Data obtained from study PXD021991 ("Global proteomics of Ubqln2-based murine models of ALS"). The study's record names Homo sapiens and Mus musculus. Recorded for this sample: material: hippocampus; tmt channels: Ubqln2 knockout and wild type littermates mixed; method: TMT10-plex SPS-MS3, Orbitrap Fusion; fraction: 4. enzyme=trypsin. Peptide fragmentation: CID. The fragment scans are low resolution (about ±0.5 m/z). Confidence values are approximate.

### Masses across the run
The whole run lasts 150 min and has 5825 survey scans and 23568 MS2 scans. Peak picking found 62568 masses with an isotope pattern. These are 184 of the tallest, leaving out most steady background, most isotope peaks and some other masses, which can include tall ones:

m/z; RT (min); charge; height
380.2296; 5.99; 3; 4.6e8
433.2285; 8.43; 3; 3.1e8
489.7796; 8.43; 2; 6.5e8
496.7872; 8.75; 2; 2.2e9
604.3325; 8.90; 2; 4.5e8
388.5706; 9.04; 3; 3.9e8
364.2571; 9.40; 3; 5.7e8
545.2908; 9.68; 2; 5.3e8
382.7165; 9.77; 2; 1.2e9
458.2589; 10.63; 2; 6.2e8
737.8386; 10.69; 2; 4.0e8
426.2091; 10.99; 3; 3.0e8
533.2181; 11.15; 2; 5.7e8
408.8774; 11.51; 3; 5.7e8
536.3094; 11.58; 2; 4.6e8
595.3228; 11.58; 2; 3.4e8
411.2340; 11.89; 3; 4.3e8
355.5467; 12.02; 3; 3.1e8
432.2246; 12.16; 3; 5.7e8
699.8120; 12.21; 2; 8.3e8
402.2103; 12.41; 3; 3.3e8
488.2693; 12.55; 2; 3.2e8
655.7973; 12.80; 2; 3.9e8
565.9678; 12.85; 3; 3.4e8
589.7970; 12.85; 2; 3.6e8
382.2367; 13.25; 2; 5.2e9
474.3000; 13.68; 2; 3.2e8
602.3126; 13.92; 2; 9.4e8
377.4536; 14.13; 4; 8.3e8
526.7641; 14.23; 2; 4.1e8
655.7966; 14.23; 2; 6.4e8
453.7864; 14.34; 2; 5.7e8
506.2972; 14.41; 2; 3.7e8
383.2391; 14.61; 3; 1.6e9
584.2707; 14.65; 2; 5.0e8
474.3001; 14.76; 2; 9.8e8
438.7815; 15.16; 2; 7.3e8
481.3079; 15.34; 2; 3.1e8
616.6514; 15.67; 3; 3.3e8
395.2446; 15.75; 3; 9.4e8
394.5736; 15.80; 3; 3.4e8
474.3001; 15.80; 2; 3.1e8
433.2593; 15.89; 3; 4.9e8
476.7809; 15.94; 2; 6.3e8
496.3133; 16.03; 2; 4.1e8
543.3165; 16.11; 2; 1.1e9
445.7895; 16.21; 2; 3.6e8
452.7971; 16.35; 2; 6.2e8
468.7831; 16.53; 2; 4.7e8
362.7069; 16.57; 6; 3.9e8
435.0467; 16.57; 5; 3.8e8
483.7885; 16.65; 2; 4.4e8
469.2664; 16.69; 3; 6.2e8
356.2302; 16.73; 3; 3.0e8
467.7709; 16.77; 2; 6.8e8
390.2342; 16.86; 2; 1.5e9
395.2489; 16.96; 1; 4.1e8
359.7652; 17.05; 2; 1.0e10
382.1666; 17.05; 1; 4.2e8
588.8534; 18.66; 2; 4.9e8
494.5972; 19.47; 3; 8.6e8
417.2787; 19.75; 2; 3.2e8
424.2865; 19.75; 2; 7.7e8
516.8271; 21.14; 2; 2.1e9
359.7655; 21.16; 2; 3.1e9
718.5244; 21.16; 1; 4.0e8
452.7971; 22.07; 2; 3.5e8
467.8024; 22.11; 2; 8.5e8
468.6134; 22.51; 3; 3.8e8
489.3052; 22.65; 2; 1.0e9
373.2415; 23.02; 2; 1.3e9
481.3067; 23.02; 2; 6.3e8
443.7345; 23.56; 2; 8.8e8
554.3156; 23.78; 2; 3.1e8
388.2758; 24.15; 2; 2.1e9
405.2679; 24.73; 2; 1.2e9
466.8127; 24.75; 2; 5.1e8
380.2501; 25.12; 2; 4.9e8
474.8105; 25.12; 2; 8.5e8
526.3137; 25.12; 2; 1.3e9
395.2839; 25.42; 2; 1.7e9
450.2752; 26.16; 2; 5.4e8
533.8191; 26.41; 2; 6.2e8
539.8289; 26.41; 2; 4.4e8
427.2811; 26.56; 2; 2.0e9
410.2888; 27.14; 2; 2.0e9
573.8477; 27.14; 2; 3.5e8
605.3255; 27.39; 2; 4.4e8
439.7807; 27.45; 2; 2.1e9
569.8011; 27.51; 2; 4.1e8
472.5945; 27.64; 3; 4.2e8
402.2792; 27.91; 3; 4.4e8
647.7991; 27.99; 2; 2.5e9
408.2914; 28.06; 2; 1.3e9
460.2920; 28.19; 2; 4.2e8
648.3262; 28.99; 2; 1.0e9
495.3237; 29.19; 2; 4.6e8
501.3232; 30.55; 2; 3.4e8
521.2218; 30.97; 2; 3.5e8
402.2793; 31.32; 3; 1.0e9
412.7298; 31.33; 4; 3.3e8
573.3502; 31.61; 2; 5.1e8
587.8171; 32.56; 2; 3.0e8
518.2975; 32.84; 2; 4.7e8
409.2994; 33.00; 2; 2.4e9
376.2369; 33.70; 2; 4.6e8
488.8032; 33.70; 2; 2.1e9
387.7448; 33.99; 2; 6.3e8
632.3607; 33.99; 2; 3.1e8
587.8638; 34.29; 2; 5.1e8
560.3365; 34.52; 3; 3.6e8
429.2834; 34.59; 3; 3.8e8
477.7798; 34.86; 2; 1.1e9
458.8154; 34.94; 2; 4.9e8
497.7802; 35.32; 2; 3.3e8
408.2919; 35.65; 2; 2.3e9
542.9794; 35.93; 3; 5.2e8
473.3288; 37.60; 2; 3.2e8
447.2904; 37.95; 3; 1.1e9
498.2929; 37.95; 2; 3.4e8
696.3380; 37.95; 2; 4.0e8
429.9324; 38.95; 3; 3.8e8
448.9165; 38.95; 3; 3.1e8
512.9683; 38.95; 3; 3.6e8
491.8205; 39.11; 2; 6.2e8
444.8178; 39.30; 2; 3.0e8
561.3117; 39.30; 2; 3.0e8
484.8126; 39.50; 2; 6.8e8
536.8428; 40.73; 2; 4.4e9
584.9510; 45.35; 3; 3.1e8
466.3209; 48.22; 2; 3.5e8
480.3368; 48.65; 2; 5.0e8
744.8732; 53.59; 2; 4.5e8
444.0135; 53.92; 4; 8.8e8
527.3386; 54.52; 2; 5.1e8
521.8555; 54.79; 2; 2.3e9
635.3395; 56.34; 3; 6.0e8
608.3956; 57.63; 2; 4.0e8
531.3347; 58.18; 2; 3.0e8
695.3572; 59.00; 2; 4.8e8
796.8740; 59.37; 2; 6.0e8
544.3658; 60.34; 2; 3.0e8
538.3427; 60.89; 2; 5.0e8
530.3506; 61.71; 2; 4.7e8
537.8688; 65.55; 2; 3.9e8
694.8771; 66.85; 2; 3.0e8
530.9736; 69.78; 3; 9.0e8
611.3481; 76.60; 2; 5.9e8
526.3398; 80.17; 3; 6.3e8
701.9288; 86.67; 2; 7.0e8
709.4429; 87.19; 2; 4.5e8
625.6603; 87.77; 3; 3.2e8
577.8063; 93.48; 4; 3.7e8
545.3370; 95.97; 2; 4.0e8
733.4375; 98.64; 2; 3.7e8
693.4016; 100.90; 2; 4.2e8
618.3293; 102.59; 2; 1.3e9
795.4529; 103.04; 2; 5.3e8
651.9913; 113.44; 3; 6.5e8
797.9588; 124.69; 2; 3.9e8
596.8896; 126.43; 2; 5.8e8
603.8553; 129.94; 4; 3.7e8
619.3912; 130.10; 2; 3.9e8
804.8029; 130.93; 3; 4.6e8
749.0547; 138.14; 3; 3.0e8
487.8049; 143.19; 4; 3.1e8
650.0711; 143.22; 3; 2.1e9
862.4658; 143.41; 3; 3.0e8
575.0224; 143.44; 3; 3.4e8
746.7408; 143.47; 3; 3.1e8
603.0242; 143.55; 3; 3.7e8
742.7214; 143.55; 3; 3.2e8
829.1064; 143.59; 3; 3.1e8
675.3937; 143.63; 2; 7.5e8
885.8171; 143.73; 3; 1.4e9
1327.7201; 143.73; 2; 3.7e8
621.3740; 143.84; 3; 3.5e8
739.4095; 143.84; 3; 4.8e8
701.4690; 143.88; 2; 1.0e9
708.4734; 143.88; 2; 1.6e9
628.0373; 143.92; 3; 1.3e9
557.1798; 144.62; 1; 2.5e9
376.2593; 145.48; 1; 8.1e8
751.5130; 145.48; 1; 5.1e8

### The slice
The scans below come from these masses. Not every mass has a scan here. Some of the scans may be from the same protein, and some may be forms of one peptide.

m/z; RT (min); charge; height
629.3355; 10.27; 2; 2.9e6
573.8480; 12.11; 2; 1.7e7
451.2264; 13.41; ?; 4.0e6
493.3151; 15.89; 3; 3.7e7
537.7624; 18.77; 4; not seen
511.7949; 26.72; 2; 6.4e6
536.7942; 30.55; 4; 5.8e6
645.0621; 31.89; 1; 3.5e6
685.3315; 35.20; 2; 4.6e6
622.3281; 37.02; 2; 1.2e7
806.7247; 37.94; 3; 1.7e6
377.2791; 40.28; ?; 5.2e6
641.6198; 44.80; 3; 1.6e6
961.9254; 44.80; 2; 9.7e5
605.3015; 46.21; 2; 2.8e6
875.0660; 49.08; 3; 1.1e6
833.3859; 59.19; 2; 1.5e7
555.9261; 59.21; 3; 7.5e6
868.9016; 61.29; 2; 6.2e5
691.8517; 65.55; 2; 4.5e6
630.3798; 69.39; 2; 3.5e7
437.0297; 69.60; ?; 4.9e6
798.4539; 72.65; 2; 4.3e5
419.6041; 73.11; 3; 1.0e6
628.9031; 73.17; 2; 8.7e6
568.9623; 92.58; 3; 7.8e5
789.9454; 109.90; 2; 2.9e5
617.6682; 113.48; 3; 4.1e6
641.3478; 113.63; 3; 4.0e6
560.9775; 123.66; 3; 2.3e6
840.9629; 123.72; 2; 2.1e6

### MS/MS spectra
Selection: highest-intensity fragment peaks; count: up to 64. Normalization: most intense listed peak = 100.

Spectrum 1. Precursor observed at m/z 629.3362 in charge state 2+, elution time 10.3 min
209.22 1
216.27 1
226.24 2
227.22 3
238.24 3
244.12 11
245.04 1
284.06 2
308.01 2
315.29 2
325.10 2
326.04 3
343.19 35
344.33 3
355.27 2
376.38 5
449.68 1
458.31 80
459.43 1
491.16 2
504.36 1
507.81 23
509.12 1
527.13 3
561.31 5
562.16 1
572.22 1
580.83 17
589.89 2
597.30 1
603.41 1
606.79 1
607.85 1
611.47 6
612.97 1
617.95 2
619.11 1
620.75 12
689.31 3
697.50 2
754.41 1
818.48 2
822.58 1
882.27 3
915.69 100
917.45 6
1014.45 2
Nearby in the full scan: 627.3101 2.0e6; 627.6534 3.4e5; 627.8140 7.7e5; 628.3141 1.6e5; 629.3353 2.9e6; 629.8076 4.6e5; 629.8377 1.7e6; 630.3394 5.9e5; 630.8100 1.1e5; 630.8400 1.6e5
Fragment matches: 376.38 (y1 +K(+229.16)), 561.31 (y3 +GQ), 689.31 (y4 +Q), 915.69 (y6 +PE), 458.31 (y6^2), 1014.45 (y7 +V), 507.81 (y7^2), 244.12 (b2 +NE), 343.19 (b3 +V), 882.27 (b8), 226.24 (b2-18), 227.22 (b2-17), 326.04 (b3-17), 562.16 (y3 iso1)
Ranking:
  NEVPEQGQK(+229.16) (prob. 0.99)
Source protein: LIM and calponin homology domains-containing protein 1 (Limch1, Q3UH68)

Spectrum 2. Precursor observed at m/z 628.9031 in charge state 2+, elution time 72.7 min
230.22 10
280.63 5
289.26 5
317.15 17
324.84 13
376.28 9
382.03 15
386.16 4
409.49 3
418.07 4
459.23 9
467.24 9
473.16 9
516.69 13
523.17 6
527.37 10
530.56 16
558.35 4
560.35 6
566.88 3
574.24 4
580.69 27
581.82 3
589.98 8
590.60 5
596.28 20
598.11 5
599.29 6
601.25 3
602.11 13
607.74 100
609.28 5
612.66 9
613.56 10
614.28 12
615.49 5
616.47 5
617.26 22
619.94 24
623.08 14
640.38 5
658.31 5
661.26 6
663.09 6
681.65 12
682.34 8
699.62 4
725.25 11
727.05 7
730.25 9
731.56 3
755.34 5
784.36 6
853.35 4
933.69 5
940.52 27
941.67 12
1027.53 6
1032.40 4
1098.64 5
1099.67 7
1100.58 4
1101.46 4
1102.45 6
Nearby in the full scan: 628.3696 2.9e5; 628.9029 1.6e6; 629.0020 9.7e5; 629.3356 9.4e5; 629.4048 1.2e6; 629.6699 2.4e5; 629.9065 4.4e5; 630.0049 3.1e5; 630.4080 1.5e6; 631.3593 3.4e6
Fragment matches: 376.28 (y1 +K(+229.16)), 473.16 (y2 +P), 617.26 (y4 +SG), 730.25 (y5 +L), 940.52 (y7 +PI), 317.15 (b1 +(+229.16)-S), 527.37 (b3 +PI), 640.38 (b4 +L), 784.36 (b6 +SG), 599.29 (y4-18), 289.26 (a1), 386.16 (a2), 619.94 (precursor-18^2), 941.67 (y7 iso1)
Ranking:
  (+229.16)-SPILSGPK(+229.16) (prob. 0.99)
Source protein: SH3 and multiple ankyrin repeat domains protein 2 (Shank2, Q80Z38)

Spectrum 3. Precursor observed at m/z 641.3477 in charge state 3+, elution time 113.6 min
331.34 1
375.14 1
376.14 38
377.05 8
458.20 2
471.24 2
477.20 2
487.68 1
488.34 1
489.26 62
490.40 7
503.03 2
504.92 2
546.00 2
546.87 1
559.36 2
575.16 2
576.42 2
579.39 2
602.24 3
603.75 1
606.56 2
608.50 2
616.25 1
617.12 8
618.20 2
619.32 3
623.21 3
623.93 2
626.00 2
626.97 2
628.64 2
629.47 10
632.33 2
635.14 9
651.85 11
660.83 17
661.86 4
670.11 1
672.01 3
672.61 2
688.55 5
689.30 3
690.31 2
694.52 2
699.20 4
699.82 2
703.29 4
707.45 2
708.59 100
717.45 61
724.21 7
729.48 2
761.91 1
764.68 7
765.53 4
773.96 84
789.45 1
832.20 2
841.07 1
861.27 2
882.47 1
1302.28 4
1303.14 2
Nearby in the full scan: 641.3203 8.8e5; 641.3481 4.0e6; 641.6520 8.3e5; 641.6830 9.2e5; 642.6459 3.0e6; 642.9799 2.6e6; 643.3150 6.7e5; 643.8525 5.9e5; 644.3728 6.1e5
Fragment matches: 376.14 (y1 +K(+229.16)), 489.26 (y2 +L), 602.24 (y3 +L), 575.16 (b3 +(+229.16)-TPF), 703.29 (b4 +Q), 617.12 (b9^2), 660.83 (b10^2 +S), 717.45 (b11^2 +L), 773.96 (b12^2 +L), 651.85 (b10-18^2), 708.59 (b11-18^2), 764.68 (b12-18^2), 635.14 (precursor-18^3), 377.05 (y1 iso1), 490.40 (y2 iso1)
Ranking:
  (+229.16)-TPFQENDGDSLLK(+229.16) (prob. 0.99)
Source protein: LIM and calponin homology domains-containing protein 1 (Limch1, Q3UH68)

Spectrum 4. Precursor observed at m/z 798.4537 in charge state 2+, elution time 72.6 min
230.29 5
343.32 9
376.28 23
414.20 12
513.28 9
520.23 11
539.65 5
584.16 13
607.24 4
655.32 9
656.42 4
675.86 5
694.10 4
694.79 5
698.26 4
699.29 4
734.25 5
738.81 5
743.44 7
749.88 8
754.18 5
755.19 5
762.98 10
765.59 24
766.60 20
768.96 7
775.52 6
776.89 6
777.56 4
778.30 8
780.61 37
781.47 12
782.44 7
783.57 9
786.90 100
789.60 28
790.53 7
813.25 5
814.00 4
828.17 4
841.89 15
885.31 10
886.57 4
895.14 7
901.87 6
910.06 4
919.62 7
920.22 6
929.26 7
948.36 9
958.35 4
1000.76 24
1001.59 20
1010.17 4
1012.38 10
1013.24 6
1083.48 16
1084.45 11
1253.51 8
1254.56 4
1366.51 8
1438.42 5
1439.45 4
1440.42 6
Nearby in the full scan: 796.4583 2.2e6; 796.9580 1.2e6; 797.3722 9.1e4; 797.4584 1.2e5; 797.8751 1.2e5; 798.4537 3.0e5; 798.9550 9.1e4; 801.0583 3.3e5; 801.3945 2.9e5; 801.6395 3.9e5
Fragment matches: 376.28 (y1 +K(+229.16)), 699.29 (y3 +C(+57.02)Y), 813.25 (y4 +N), 1012.38 (y6 +AQ), 1083.48 (y7 +A), 1253.51 (y9 +AV), 343.32 (b1 +(+229.16)-I), 414.20 (b2 +A), 513.28 (b3 +V), 584.16 (b4 +A), 655.32 (b5 +A), 783.57 (b6 +Q), 765.59 (b6-18), 789.60 (precursor-18^2), 656.42 (b5 iso1), 1013.24 (y6 iso1), 1084.45 (y7 iso1), 1254.56 (y9 iso1)
Ranking:
  (+229.16)-IAVAAQNC(+57.02)YK(+229.16) (prob. 0.99)
Source protein: Triosephosphate isomerase (Tpi1, P17751)

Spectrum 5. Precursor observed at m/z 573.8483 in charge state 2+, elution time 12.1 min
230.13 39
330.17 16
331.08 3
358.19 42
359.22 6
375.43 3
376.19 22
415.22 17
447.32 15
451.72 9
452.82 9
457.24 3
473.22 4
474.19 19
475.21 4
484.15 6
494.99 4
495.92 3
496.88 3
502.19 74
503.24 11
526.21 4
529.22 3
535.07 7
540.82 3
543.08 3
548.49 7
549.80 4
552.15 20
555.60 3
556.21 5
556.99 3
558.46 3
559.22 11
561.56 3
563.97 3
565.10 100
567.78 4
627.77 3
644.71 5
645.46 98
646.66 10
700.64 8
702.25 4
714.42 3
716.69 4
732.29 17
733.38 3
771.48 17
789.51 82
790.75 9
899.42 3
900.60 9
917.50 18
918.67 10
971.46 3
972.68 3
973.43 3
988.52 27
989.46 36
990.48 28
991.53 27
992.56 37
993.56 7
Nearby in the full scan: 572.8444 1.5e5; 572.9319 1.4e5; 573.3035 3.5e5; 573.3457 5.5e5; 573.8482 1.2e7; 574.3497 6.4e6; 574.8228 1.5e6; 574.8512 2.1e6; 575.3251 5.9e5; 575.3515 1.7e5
Fragment matches: 376.19 (y1 +K(+229.16)), 447.32 (y2 +A), 548.49 (y3 +T), 645.46 (y4 +P), 732.29 (y5 +S), 789.51 (y6 +G), 358.19 (b1 +(+229.16)-Q), 415.22 (b2 +G), 502.19 (b3 +S), 771.48 (b6 +PTA), 714.42 (y5-18), 484.15 (b3-18), 330.17 (a1), 474.19 (a3), 565.10 (precursor-18^2), 503.24 (b3 iso1), 733.38 (y5 iso1)
Ranking:
  (+229.16)-QGSPTAK(+229.16) (prob. 0.99)
Source protein: IQ motif and SEC7 domain-containing protein 3 (Iqsec3, Q3TES0)

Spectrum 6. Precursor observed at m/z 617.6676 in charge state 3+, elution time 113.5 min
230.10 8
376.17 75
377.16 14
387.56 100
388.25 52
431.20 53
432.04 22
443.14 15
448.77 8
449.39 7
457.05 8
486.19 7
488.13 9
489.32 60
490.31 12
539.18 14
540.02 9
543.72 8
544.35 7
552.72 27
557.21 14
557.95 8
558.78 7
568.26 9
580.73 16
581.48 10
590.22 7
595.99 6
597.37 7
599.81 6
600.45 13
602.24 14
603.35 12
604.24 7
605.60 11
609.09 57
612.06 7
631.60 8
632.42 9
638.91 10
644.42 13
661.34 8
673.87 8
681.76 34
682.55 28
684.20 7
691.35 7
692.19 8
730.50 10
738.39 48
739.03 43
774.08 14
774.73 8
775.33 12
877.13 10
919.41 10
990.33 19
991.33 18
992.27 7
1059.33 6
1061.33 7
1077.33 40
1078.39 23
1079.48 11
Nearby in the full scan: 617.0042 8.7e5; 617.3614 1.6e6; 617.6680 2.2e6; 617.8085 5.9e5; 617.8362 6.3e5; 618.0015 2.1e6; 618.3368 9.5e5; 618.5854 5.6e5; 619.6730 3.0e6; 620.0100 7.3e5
Fragment matches: 376.17 (y1 +K(+229.16)), 489.32 (y2 +I), 387.56 (y5^2 +PGM), 431.20 (y6^2 +S), 552.72 (y8^2 +EI), 580.73 (y9^2 +G), 443.14 (b5), 590.22 (b6 +F), 691.35 (b7 +T), 990.33 (b10 +GEI), 1077.33 (b11 +S), 539.18 (b11^2), 681.76 (b14^2 +PGM), 738.39 (b15^2 +I), 602.24 (y3-18), 1059.33 (b11-18), 377.16 (y1 iso1), 490.31 (y2 iso1), 1078.39 (b11 iso1)
Ranking:
  VTNGAFTGEISPGMIK(+229.16) (prob. 0.99)
Source protein: Triosephosphate isomerase (Tpi1, P17751)

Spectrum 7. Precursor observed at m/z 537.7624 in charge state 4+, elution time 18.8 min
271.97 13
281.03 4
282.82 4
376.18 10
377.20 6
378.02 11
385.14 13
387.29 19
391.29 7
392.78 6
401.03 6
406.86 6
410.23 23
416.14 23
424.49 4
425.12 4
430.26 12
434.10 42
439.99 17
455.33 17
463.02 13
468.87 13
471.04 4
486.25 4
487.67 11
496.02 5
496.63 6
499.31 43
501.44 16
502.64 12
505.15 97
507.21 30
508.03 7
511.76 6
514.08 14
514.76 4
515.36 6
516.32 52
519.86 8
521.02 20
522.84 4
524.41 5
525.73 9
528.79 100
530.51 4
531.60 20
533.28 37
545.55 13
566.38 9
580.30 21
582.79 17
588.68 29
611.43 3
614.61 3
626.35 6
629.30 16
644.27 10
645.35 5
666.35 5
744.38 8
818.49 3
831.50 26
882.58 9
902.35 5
Fragment matches: 271.97 (y2 +PR), 385.14 (y3 +I), 514.08 (y4 +E), 629.30 (y5 +D), 744.38 (y6 +D), 831.50 (y7 +S), 902.35 (y8 +A), 644.27 (b5), 455.33 (b7^2 +HQ), 511.76 (b8^2 +I), 580.30 (b9^2 +H), 439.99 (b11^3 +SA), 882.58 (b15^2), 588.68 (b15^3), 387.29 (b9^3 or a2), 416.14 (y7^2 or b10^3), 533.28 (precursor-18^4), 645.35 (b5 iso1)
Ranking:
  (+229.16)-QGGGDHQIHSASDDEIPR (prob. 0.99)
Source protein: BTB/POZ domain-containing protein 8 (Btbd8, D3YUB6)

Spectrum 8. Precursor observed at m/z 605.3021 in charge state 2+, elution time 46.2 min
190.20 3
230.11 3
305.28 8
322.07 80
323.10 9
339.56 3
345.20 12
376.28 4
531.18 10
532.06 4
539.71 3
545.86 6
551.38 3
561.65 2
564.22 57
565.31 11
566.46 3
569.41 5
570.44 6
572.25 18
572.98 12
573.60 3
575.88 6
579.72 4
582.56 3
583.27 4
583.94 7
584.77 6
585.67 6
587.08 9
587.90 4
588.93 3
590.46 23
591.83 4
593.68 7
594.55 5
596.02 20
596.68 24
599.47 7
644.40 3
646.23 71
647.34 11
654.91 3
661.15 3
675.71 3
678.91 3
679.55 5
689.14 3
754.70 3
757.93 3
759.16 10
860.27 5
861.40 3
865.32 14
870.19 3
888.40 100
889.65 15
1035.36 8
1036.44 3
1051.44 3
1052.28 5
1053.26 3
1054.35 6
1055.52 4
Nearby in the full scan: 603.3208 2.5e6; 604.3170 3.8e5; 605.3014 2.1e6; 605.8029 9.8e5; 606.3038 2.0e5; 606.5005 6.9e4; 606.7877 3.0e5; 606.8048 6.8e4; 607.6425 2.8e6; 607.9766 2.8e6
Fragment matches: 322.07 (y2 +FR), 564.22 (y4 +IE), 865.32 (y7 +GED), 345.20 (b1 +(+229.16)-D), 531.18 (b3 +GE), 646.23 (b4 +D), 759.16 (b5 +I), 888.40 (b6 +E), 1035.36 (b7 +F), 596.02 (precursor-18^2), 532.06 (b3 iso1), 565.31 (y4 iso1), 647.34 (b4 iso1), 1036.44 (b7 iso1)
Ranking:
  (+229.16)-DGEDIEFR (prob. 0.99)
Source protein: Sine oculis-binding protein homolog (Sobp, Q0P5V2)

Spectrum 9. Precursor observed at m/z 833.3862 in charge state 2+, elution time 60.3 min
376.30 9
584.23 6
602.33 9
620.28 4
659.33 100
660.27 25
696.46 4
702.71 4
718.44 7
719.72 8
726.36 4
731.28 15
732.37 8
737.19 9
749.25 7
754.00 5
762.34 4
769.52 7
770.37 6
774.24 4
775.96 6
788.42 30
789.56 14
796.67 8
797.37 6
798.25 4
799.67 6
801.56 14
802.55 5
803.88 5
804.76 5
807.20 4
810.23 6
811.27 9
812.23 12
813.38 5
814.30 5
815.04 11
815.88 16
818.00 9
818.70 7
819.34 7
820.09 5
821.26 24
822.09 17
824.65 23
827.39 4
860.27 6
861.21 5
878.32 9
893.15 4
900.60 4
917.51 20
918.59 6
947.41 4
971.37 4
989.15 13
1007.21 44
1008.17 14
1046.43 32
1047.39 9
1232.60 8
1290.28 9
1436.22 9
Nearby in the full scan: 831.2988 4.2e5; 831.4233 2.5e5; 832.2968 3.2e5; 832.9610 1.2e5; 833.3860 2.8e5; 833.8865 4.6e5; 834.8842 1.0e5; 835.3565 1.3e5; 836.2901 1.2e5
Fragment matches: 376.30 (y1 +K(+229.16)), 659.33 (y3 +PW), 788.42 (y4 +E), 917.51 (y5 +E), 1046.43 (y6 +E), 1232.60 (y8 +SV), 620.28 (b6), 749.25 (b7 +E), 878.32 (b8 +E), 1007.21 (b9 +E), 731.28 (b7-18), 860.27 (b8-18), 824.65 (precursor-18^2), 660.27 (y3 iso1), 732.37 (b7-18 iso1), 789.56 (y4 iso1), 918.59 (y5 iso1), 1008.17 (b9 iso1), 1047.39 (y6 iso1)
Ranking:
  SADC(+57.02)SVEEEPWK(+229.16) (prob. 0.99)
Source protein: Excitatory amino acid transporter 2 (Slc1a2, P43006)

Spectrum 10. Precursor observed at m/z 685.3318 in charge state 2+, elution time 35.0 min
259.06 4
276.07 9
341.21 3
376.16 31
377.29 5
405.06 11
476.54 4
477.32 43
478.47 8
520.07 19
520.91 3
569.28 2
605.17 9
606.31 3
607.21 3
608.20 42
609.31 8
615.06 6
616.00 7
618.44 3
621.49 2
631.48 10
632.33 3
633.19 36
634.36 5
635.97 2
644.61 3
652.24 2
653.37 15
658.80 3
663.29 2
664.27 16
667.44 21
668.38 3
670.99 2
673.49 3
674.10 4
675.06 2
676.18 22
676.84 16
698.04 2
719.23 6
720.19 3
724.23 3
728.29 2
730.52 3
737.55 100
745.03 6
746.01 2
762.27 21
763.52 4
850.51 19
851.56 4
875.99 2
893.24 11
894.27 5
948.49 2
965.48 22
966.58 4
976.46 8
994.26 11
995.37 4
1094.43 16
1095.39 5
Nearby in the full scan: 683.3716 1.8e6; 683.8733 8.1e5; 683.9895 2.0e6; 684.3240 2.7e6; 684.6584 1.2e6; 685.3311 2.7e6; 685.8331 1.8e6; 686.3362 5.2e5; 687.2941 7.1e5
Fragment matches: 376.16 (y1 +K(+229.16)), 477.32 (y2 +T), 608.20 (y3 +M), 737.55 (y4 +E), 850.51 (y5 +I), 965.48 (y6 +D), 1094.43 (y7 +E), 276.07 (b2 +M(+15.99)Q), 405.06 (b3 +E), 520.07 (b4 +D), 633.19 (b5 +I), 762.27 (b6 +E), 893.24 (b7 +M), 994.26 (b8 +T), 719.23 (y4-18), 948.49 (y6-17), 259.06 (b2-17), 605.17 (a5), 676.18 (precursor-18^2), 377.29 (y1 iso1), 478.47 (y2 iso1), 520.91 (b4 iso1), 609.31 (y3 iso1), 634.36 (b5 iso1), 720.19 (y4-18 iso1), 851.56 (y5 iso1), 894.27 (b7 iso1), 966.58 (y6 iso1), 995.37 (b8 iso1), 1095.39 (y7 iso1)
Ranking:
  M(+15.99)QEDIEMTK(+229.16) (prob. 0.99)
Source protein: Excitatory amino acid transporter 2 (Slc1a2, P43006)

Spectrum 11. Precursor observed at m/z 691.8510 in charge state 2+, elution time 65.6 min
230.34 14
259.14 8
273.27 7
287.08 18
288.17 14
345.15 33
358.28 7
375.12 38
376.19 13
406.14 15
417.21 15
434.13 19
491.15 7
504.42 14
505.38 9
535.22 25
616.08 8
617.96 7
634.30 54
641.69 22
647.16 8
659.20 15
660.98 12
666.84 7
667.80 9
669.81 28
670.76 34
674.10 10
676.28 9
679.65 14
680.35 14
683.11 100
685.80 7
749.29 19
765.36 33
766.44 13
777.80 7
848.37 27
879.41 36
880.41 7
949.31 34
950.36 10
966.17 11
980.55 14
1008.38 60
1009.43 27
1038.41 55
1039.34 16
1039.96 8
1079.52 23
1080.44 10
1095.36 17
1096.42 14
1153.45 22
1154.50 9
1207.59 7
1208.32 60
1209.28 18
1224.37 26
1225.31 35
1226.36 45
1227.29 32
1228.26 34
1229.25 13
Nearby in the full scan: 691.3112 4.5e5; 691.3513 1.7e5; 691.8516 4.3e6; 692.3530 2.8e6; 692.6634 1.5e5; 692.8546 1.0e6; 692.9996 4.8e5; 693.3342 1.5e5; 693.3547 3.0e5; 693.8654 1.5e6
Fragment matches: 375.12 (y3 +AER), 749.29 (y6 +MNE), 848.37 (y7 +V), 949.31 (y8 +T), 1096.42 (y9 +F), 287.08 (b1 +(+229.16)-G), 434.13 (b2 +F), 535.22 (b3 +T), 634.30 (b4 +V), 765.36 (b5 +M), 879.41 (b6 +N), 1008.38 (b7 +E), 1079.52 (b8 +A), 259.14 (a1), 406.14 (a2), 683.11 (precursor-18^2), 376.19 (y3 iso1), 766.44 (b5 iso1), 880.41 (b6 iso1), 950.36 (y8 iso1), 1009.43 (b7 iso1), 1080.44 (b8 iso1)
Ranking:
  (+229.16)-GFTVMNEAER (prob. 0.99)
Source protein: Choline-phosphate cytidylyltransferase B (Pcyt1b, Q811Q9)

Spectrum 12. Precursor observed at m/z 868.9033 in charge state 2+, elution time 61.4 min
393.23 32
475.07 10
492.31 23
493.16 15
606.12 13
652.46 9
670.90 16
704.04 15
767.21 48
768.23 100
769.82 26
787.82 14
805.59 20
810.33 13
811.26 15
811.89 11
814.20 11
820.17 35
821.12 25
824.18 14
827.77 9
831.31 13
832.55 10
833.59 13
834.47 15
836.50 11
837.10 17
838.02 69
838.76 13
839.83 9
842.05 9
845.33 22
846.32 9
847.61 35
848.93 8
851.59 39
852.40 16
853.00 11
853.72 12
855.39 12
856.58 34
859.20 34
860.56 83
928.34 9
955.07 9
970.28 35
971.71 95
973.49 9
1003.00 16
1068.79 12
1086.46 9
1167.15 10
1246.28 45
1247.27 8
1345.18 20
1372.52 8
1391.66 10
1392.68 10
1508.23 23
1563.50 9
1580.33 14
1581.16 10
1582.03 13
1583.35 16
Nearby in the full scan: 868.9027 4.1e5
Fragment matches: 810.33 (y8), 970.28 (y9 +C(+57.02)), 393.23 (b1 +(+229.16)-Y), 492.31 (b2 +V), 652.46 (b3 +C(+57.02)), 767.21 (b4 +D)
Ranking:
  (+229.16)-YVC(+57.02)DC(+57.02)SGTGYLGR (prob. 0.90)
Source protein: Neurexin-1 (Nrxn1, Q9CS84)

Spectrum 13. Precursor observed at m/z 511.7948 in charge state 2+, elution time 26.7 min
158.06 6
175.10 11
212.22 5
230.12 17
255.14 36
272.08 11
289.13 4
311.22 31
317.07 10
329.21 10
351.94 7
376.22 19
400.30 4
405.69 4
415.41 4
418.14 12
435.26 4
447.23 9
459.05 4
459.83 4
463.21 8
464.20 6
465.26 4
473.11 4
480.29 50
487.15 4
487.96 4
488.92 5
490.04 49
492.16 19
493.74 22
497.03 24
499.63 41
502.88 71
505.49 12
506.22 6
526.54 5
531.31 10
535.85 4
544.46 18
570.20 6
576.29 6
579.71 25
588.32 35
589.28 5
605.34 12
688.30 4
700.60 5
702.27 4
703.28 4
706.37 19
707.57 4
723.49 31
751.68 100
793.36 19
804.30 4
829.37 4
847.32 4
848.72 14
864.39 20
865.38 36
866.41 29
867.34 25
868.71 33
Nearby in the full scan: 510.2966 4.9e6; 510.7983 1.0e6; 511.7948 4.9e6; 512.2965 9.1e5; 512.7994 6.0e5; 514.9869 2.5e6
Fragment matches: 175.10 (y1 +R), 272.08 (y2 +P), 435.26 (y3 +Y), 492.16 (y4 +G), 605.34 (y5 +I), 706.37 (y6 +T), 317.07 (b1 +(+229.16)-S), 418.14 (b2 +T), 531.31 (b3 +I), 588.32 (b4 +G), 158.06 (y1-17), 688.30 (y6-18), 400.30 (b2-18), 570.20 (b4-18), 289.13 (a1), 502.88 (precursor-18^2), 589.28 (b4 iso1)
Ranking:
  (+229.16)-STIGYPR (prob. 0.99)
Source protein: BTB/POZ domain-containing protein 8 (Btbd8, D3YUB6)

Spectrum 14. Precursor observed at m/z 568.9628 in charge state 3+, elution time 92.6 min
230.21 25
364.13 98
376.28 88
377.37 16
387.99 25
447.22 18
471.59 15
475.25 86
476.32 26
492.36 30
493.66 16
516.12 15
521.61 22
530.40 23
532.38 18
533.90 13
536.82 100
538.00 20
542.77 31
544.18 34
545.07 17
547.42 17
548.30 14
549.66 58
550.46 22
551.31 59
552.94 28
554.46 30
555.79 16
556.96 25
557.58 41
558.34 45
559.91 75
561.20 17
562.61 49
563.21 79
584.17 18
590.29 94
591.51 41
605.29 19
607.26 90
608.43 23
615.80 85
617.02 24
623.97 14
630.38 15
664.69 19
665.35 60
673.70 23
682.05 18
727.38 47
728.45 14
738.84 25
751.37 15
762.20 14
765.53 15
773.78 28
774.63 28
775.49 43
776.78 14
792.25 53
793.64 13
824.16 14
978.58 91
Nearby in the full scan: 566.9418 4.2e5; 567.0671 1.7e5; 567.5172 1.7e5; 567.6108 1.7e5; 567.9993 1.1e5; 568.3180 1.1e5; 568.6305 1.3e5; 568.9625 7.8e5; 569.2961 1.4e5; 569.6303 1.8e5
Fragment matches: 376.28 (y1 +K(+229.16)), 475.25 (y2 +V), 590.29 (y3 +D), 727.38 (y4 +H), 492.36 (b2 +(+229.16)-FN(+0.98)), 792.25 (b5 +DNA), 978.58 (b6 +W), 558.34 (b7^2 +H), 615.80 (b8^2 +D), 607.26 (b3 or y8^2), 563.21 (precursor-18^3), 377.37 (y1 iso1), 476.32 (y2 iso1), 728.45 (y4 iso1)
Ranking:
  (+229.16)-FN(+0.98)DNAWHDVK(+229.16) (prob. 0.95)
Source protein: Neurexin-1 (Nrxn1, Q9CS84) (or a close relative)

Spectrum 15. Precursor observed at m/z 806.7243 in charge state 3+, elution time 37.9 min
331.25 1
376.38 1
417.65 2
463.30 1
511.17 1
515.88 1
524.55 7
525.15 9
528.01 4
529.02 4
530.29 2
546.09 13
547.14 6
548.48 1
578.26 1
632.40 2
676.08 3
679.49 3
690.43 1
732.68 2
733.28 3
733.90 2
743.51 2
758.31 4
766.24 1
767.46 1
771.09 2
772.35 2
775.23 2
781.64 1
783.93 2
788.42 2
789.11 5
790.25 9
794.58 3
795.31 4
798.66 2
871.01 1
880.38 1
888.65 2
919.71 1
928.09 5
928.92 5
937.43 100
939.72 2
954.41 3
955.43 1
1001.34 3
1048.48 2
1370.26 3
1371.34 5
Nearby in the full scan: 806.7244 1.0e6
Fragment matches: 679.49 (y4), 525.15 (y8^2), 676.08 (y11^2 +SSQ), 733.28 (y12^2 +N), 888.65 (y15^2 +PTL), 937.43 (y16^2 +P), 546.09 (b5), 954.41 (b9), 928.09 (y16-18^2), 528.01 (b5-18), 529.02 (b5-17), 547.14 (b5 iso1), 955.43 (b9 iso1)
Ranking:
  NDTSQPPTLNSSQPANSTDSK(+229.16) (prob. 0.99)
Source protein: SH3 and multiple ankyrin repeat domains protein 2 (Shank2, Q80Z38)

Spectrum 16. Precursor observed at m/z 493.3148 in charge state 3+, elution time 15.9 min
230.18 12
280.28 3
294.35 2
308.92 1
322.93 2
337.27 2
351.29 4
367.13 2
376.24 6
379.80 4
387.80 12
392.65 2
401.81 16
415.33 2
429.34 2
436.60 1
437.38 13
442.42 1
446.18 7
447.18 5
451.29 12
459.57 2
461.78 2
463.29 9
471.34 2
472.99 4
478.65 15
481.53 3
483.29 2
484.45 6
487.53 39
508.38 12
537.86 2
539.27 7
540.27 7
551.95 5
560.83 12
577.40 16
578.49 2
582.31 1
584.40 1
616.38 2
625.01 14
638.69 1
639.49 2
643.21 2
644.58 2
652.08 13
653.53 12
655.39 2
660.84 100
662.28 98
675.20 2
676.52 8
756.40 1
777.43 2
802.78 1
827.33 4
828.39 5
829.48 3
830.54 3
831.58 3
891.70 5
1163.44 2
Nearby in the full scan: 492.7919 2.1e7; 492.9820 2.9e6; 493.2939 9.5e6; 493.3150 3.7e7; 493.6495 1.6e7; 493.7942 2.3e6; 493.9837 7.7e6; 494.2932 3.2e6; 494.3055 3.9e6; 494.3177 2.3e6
Fragment matches: 376.24 (y1 +K(+229.16)), 463.29 (y2 +S), 577.40 (y3 +N), 676.52 (y4 +V), 891.70 (y7 +GGT), 351.29 (b3^2 +(+229.16)-K(+229.16)GG), 401.81 (b4^2 +T), 451.29 (b5^2 +V), 508.38 (b6^2 +N), 551.95 (b7^2 +S), 437.38 (y7-18^2), 487.53 (precursor-18^3), 578.49 (y3 iso1)
Ranking:
  (+229.16)-K(+229.16)GGTVNSK(+229.16) (prob. 0.99)
Source protein: BTB/POZ domain-containing protein 8 (Btbd8, D3YUB6)

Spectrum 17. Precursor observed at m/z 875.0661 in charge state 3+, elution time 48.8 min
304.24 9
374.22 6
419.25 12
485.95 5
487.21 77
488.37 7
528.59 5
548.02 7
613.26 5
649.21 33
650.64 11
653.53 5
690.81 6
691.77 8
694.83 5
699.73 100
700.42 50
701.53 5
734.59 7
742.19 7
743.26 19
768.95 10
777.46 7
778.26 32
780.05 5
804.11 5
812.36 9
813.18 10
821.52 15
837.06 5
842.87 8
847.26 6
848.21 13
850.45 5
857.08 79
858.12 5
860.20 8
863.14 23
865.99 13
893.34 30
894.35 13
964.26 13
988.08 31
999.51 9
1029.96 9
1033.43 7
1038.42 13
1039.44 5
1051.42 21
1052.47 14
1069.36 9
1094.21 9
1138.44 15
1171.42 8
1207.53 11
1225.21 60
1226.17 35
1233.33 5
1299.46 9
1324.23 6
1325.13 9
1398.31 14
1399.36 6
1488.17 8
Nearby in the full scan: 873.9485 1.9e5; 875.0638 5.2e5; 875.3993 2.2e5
Fragment matches: 304.24 (y2 +ER), 419.25 (y3 +D), 548.02 (y4 +E), 649.21 (y5 +T), 778.26 (y6 +E), 893.34 (y7 +D), 964.26 (y8 +A), 1051.42 (y9 +S), 1138.44 (y10 +S), 613.26 (y11^2 +S), 813.18 (y15^2), 1069.36 (y20^2), 374.22 (b2 +(+229.16)-GS), 487.21 (b3 +I), 742.19 (b6 +PSA), 999.51 (b8 +QE), 1171.42 (b10 +GD), 1299.46 (b11 +Q), 650.64 (b11^2), 699.73 (b12^2 +V), 743.26 (b13^2 +S), 865.99 (b16^2 +SSA), 988.08 (b18^2 +DE), 1225.21 (b22^2), 1033.43 (y9-18), 690.81 (b12-18^2), 821.52 (b15-18^2), 857.08 (b16-18^2), 1094.21 (b20-18^2), 1038.42 (b19^2 or b9-18), 488.37 (b3 iso1), 894.35 (y7 iso1), 1052.47 (y9 iso1)
Ranking:
  (+229.16)-GSIPSAQEGDQVSSSADETEDER (prob. 0.99)
Source protein: BTB/POZ domain-containing protein 8 (Btbd8, D3YUB6)

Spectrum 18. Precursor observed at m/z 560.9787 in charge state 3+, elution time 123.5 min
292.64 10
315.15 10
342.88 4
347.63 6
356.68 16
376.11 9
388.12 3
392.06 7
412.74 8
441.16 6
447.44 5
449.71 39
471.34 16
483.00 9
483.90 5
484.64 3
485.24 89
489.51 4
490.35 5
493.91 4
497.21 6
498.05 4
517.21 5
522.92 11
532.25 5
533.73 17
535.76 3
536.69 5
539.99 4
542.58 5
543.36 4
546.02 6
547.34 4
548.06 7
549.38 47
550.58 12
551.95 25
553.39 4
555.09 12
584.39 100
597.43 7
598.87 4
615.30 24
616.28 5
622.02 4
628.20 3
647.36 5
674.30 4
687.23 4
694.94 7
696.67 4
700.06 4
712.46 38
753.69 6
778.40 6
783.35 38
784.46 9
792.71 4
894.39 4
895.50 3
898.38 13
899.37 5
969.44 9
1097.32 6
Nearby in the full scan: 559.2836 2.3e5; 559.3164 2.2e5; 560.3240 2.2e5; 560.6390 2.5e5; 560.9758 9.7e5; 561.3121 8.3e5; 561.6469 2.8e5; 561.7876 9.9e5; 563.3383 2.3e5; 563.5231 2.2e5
Fragment matches: 388.12 (y3 +NVR), 584.39 (y5 +PV), 292.64 (y5^2), 356.68 (y6^2 +Q), 898.38 (y7 +W), 449.71 (y7^2), 533.73 (y9^2 +PA), 615.30 (b3 +(+229.16)-AQW), 783.35 (b5 +PA), 549.38 (b7^2 +WQ), 647.36 (b9^2 +PV), 485.24 (y8^2 or b6^2), 712.46 (y6 or b4), 969.44 (y8 or b6), 555.09 (precursor-18^3), 616.28 (b3 iso1), 784.46 (b5 iso1), 899.37 (y7 iso1)
Ranking:
  (+229.16)-AQWPAWQPVNVR (prob. 0.99)
Source protein: Spondin-1 (Spon1, Q8VCC9)

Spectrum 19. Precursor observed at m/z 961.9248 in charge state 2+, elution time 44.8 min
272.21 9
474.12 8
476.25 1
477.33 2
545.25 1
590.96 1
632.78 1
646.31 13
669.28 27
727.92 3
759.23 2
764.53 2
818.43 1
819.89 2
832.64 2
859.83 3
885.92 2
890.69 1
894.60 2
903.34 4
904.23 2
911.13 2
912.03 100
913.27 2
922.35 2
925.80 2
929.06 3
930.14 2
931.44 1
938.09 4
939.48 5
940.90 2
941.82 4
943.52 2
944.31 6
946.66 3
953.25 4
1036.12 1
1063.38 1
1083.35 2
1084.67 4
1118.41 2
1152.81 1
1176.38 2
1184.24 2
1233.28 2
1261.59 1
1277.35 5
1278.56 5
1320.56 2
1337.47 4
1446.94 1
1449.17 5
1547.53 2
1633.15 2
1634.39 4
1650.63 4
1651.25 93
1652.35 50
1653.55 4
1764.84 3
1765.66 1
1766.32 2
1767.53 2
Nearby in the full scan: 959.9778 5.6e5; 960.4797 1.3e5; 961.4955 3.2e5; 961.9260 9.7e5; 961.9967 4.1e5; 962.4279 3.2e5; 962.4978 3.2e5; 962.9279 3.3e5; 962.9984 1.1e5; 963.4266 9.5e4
Fragment matches: 272.21 (y2 +PR), 903.34 (y9), 1277.35 (y12 +TIC(+57.02)), 646.31 (b4), 1651.25 (b14), 904.23 (y9 iso1), 1652.35 (b14 iso1)
Ranking:
  (+229.16)-EDGDTIC(+57.02)SGPGMSDPR (prob. 0.99)
Source protein: CLIP-associating protein 2 (Clasp2, Q8BRT1)

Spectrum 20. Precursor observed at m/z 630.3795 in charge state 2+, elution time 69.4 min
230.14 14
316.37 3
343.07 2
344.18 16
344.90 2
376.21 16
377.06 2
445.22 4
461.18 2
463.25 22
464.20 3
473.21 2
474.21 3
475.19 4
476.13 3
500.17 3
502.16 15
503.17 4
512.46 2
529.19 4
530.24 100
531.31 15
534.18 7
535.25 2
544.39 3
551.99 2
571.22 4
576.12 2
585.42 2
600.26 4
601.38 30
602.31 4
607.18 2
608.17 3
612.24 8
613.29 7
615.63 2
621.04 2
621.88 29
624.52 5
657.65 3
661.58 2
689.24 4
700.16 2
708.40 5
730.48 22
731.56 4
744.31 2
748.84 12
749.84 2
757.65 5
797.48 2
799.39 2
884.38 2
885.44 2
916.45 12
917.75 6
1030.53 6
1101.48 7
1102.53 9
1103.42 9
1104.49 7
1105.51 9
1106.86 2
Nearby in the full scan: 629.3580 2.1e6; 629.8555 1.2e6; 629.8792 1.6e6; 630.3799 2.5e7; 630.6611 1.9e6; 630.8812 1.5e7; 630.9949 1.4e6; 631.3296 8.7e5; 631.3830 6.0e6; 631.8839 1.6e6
Fragment matches: 376.21 (y1 +K(+229.16)), 463.25 (y2 +S), 534.18 (y3 +A), 730.48 (y5 +VP), 916.45 (y6 +W), 344.18 (b1 +(+229.16)-N), 530.24 (b2 +W), 797.48 (b5 +VPA), 445.22 (y2-18), 612.24 (b3-17), 708.40 (b4-18), 502.16 (a2), 601.38 (a3), 377.06 (y1 iso1), 464.20 (y2 iso1), 531.31 (b2 iso1), 535.25 (y3 iso1), 731.56 (y5 iso1)
Ranking:
  (+229.16)-NWVPASK(+229.16) (prob. 0.98)
Source protein: Homer protein homolog 2 (Homer2, Q9QWW1)

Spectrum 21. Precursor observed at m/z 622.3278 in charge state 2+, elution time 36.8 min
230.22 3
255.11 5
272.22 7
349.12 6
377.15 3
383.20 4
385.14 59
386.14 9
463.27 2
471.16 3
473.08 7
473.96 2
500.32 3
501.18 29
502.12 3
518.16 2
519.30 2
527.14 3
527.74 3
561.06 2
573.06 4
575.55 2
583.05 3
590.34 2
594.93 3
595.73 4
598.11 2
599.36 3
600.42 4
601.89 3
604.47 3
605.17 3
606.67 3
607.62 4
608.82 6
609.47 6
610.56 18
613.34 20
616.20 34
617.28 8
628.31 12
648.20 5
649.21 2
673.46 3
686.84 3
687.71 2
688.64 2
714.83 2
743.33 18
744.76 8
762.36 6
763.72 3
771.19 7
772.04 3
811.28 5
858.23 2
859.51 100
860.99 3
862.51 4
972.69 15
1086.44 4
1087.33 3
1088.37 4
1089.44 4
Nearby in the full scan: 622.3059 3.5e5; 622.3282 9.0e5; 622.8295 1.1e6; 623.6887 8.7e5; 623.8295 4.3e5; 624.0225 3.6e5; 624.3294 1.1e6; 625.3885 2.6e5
Fragment matches: 272.22 (y2 +PR), 385.14 (y3 +I), 500.32 (y4 +D), 628.31 (y6 +GA), 743.33 (y7 +D), 858.23 (y8 +D), 501.18 (b3 +(+229.16)-GVD), 616.20 (b4 +D), 673.46 (b5 +G), 859.51 (b7 +AD), 972.69 (b8 +I), 255.11 (y2-17), 613.34 (precursor-18^2), 502.12 (b3 iso1), 617.28 (b4 iso1)
Ranking:
  (+229.16)-GVDDGADIPR (prob. 0.99)
Source protein: IQ motif and SEC7 domain-containing protein 3 (Iqsec3, Q3TES0)

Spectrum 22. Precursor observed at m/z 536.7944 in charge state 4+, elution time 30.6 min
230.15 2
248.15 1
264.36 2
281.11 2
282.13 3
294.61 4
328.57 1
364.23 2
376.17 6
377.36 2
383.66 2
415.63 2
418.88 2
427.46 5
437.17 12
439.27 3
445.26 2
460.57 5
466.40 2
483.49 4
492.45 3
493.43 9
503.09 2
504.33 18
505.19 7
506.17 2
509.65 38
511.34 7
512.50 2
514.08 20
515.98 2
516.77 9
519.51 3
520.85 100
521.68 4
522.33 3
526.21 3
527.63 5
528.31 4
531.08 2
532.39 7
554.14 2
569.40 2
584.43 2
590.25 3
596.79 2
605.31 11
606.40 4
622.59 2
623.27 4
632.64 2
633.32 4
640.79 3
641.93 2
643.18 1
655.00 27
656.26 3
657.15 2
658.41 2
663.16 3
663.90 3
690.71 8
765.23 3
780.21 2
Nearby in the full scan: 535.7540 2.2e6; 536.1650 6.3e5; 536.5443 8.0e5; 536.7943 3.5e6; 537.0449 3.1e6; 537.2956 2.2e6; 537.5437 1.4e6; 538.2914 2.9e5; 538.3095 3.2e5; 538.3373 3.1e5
Fragment matches: no assignments
Ranking: not identified

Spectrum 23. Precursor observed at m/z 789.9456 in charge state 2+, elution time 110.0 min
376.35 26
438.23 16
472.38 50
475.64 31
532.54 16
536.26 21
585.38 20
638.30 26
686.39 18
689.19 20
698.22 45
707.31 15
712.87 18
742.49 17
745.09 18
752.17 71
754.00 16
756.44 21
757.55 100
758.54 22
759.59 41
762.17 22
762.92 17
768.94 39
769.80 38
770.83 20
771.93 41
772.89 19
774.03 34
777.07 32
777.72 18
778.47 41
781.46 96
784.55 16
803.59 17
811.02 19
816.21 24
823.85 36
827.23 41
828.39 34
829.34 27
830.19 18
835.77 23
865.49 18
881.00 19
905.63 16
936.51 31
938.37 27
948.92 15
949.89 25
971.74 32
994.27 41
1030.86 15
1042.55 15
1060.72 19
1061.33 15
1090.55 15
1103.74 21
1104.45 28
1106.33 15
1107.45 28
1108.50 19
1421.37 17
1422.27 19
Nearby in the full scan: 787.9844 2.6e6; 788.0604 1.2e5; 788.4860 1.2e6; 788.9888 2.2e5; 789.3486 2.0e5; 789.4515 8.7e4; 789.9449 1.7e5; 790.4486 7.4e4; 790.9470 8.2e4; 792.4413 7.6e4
Fragment matches: 536.26 (y2 +C(+57.02)K(+229.16)), 752.17 (y4 +SE), 881.00 (y5 +E), 994.27 (y6 +L), 1107.45 (y7 +I), 585.38 (b3 +(+229.16)-IEI), 698.22 (b4 +L), 827.23 (b5 +E), 1108.50 (y7 iso1)
Ranking:
  (+229.16)-IEILESEC(+57.02)K(+229.16) (prob. 0.99)
Source protein: Protein Hook homolog 1 (Hook1, Q8BIL5)

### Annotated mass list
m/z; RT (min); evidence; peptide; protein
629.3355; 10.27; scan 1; NEVPEQGQK(+229.16); Limch1
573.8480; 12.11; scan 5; (+229.16)-QGSPTAK(+229.16); Iqsec3
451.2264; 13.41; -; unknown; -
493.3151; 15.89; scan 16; (+229.16)-K(+229.16)GGTVNSK(+229.16); Btbd8
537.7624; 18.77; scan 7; (+229.16)-QGGGDHQIHSASDDEIPR; Btbd8
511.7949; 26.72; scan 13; (+229.16)-STIGYPR; Btbd8
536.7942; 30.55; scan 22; unknown; -
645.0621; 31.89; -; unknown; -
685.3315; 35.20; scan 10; M(+15.99)QEDIEMTK(+229.16); Slc1a2
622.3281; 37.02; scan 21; (+229.16)-GVDDGADIPR; Iqsec3
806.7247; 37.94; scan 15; NDTSQPPTLNSSQPANSTDSK(+229.16); Shank2
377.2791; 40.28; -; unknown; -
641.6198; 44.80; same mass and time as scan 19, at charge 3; (+229.16)-EDGDTIC(+57.02)SGPGMSDPR; Clasp2
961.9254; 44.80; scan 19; (+229.16)-EDGDTIC(+57.02)SGPGMSDPR; Clasp2
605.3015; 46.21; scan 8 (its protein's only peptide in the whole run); (+229.16)-DGEDIEFR; Sobp (rests on one peptide)
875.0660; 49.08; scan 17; (+229.16)-GSIPSAQEGDQVSSSADETEDER; Btbd8
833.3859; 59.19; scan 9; SADC(+57.02)SVEEEPWK(+229.16); Slc1a2
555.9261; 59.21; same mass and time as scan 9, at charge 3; SADC(+57.02)SVEEEPWK(+229.16); Slc1a2
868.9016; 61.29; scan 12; (+229.16)-YVC(+57.02)DC(+57.02)SGTGYLGR; Nrxn1
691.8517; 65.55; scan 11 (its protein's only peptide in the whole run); (+229.16)-GFTVMNEAER; Pcyt1b (rests on one peptide)
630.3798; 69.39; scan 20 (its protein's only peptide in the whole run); (+229.16)-NWVPASK(+229.16); Homer2 (rests on one peptide)
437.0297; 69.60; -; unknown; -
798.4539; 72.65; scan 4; (+229.16)-IAVAAQNC(+57.02)YK(+229.16); Tpi1
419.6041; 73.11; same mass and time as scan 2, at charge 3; (+229.16)-SPILSGPK(+229.16); Shank2
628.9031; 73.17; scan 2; (+229.16)-SPILSGPK(+229.16); Shank2
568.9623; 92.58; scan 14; (+229.16)-FN(+0.98)DNAWHDVK(+229.16); Nrxn1 (or a close relative)
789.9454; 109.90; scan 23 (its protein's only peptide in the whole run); (+229.16)-IEILESEC(+57.02)K(+229.16); Hook1 (rests on one peptide)
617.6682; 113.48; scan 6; VTNGAFTGEISPGMIK(+229.16); Tpi1
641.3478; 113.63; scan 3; (+229.16)-TPFQENDGDSLLK(+229.16); Limch1
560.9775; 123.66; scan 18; (+229.16)-AQWPAWQPVNVR; Spon1
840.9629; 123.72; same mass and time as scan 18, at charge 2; (+229.16)-AQWPAWQPVNVR; Spon1

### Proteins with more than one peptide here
- Scans 1 and 3: 2 peptides of LIM and calponin homology domains-containing protein 1 (Limch1, Q3UH68). These scans cover residues 688-696 and 874-886 of its 1057 residues.
- Scans 2 and 15: 2 peptides of SH3 and multiple ankyrin repeat domains protein 2 (Shank2, Q80Z38). These scans cover residues 1068-1088 and 1238-1245 of its 1476 residues.
- Scans 4 and 6: 2 peptides of Triosephosphate isomerase (Tpi1, P17751). These scans cover residues 60-85 of its 249 residues.
- Scans 5 and 21: 2 peptides of IQ motif and SEC7 domain-containing protein 3 (Iqsec3, Q3TES0). These scans cover residues 819-828 and 1021-1027 of its 1195 residues.
- Scans 7, 13, 16 and 17: 4 peptides of BTB/POZ domain-containing protein 8 (Btbd8, D3YUB6). These scans cover residues 912-919, 1286-1303, 1312-1318 and 1326-1348 of its 1751 residues.
- Scans 9 and 10: 2 peptides of Excitatory amino acid transporter 2 (Slc1a2, P43006). These scans cover residues 509-517 and 558-569 of its 572 residues.
- Scans 12 and 14: 2 peptides of Neurexin-1 (Nrxn1, Q9CS84). These scans cover residues 362-371 and 705-717 of its 1514 residues. 1 of the peptides could also come from a close relative.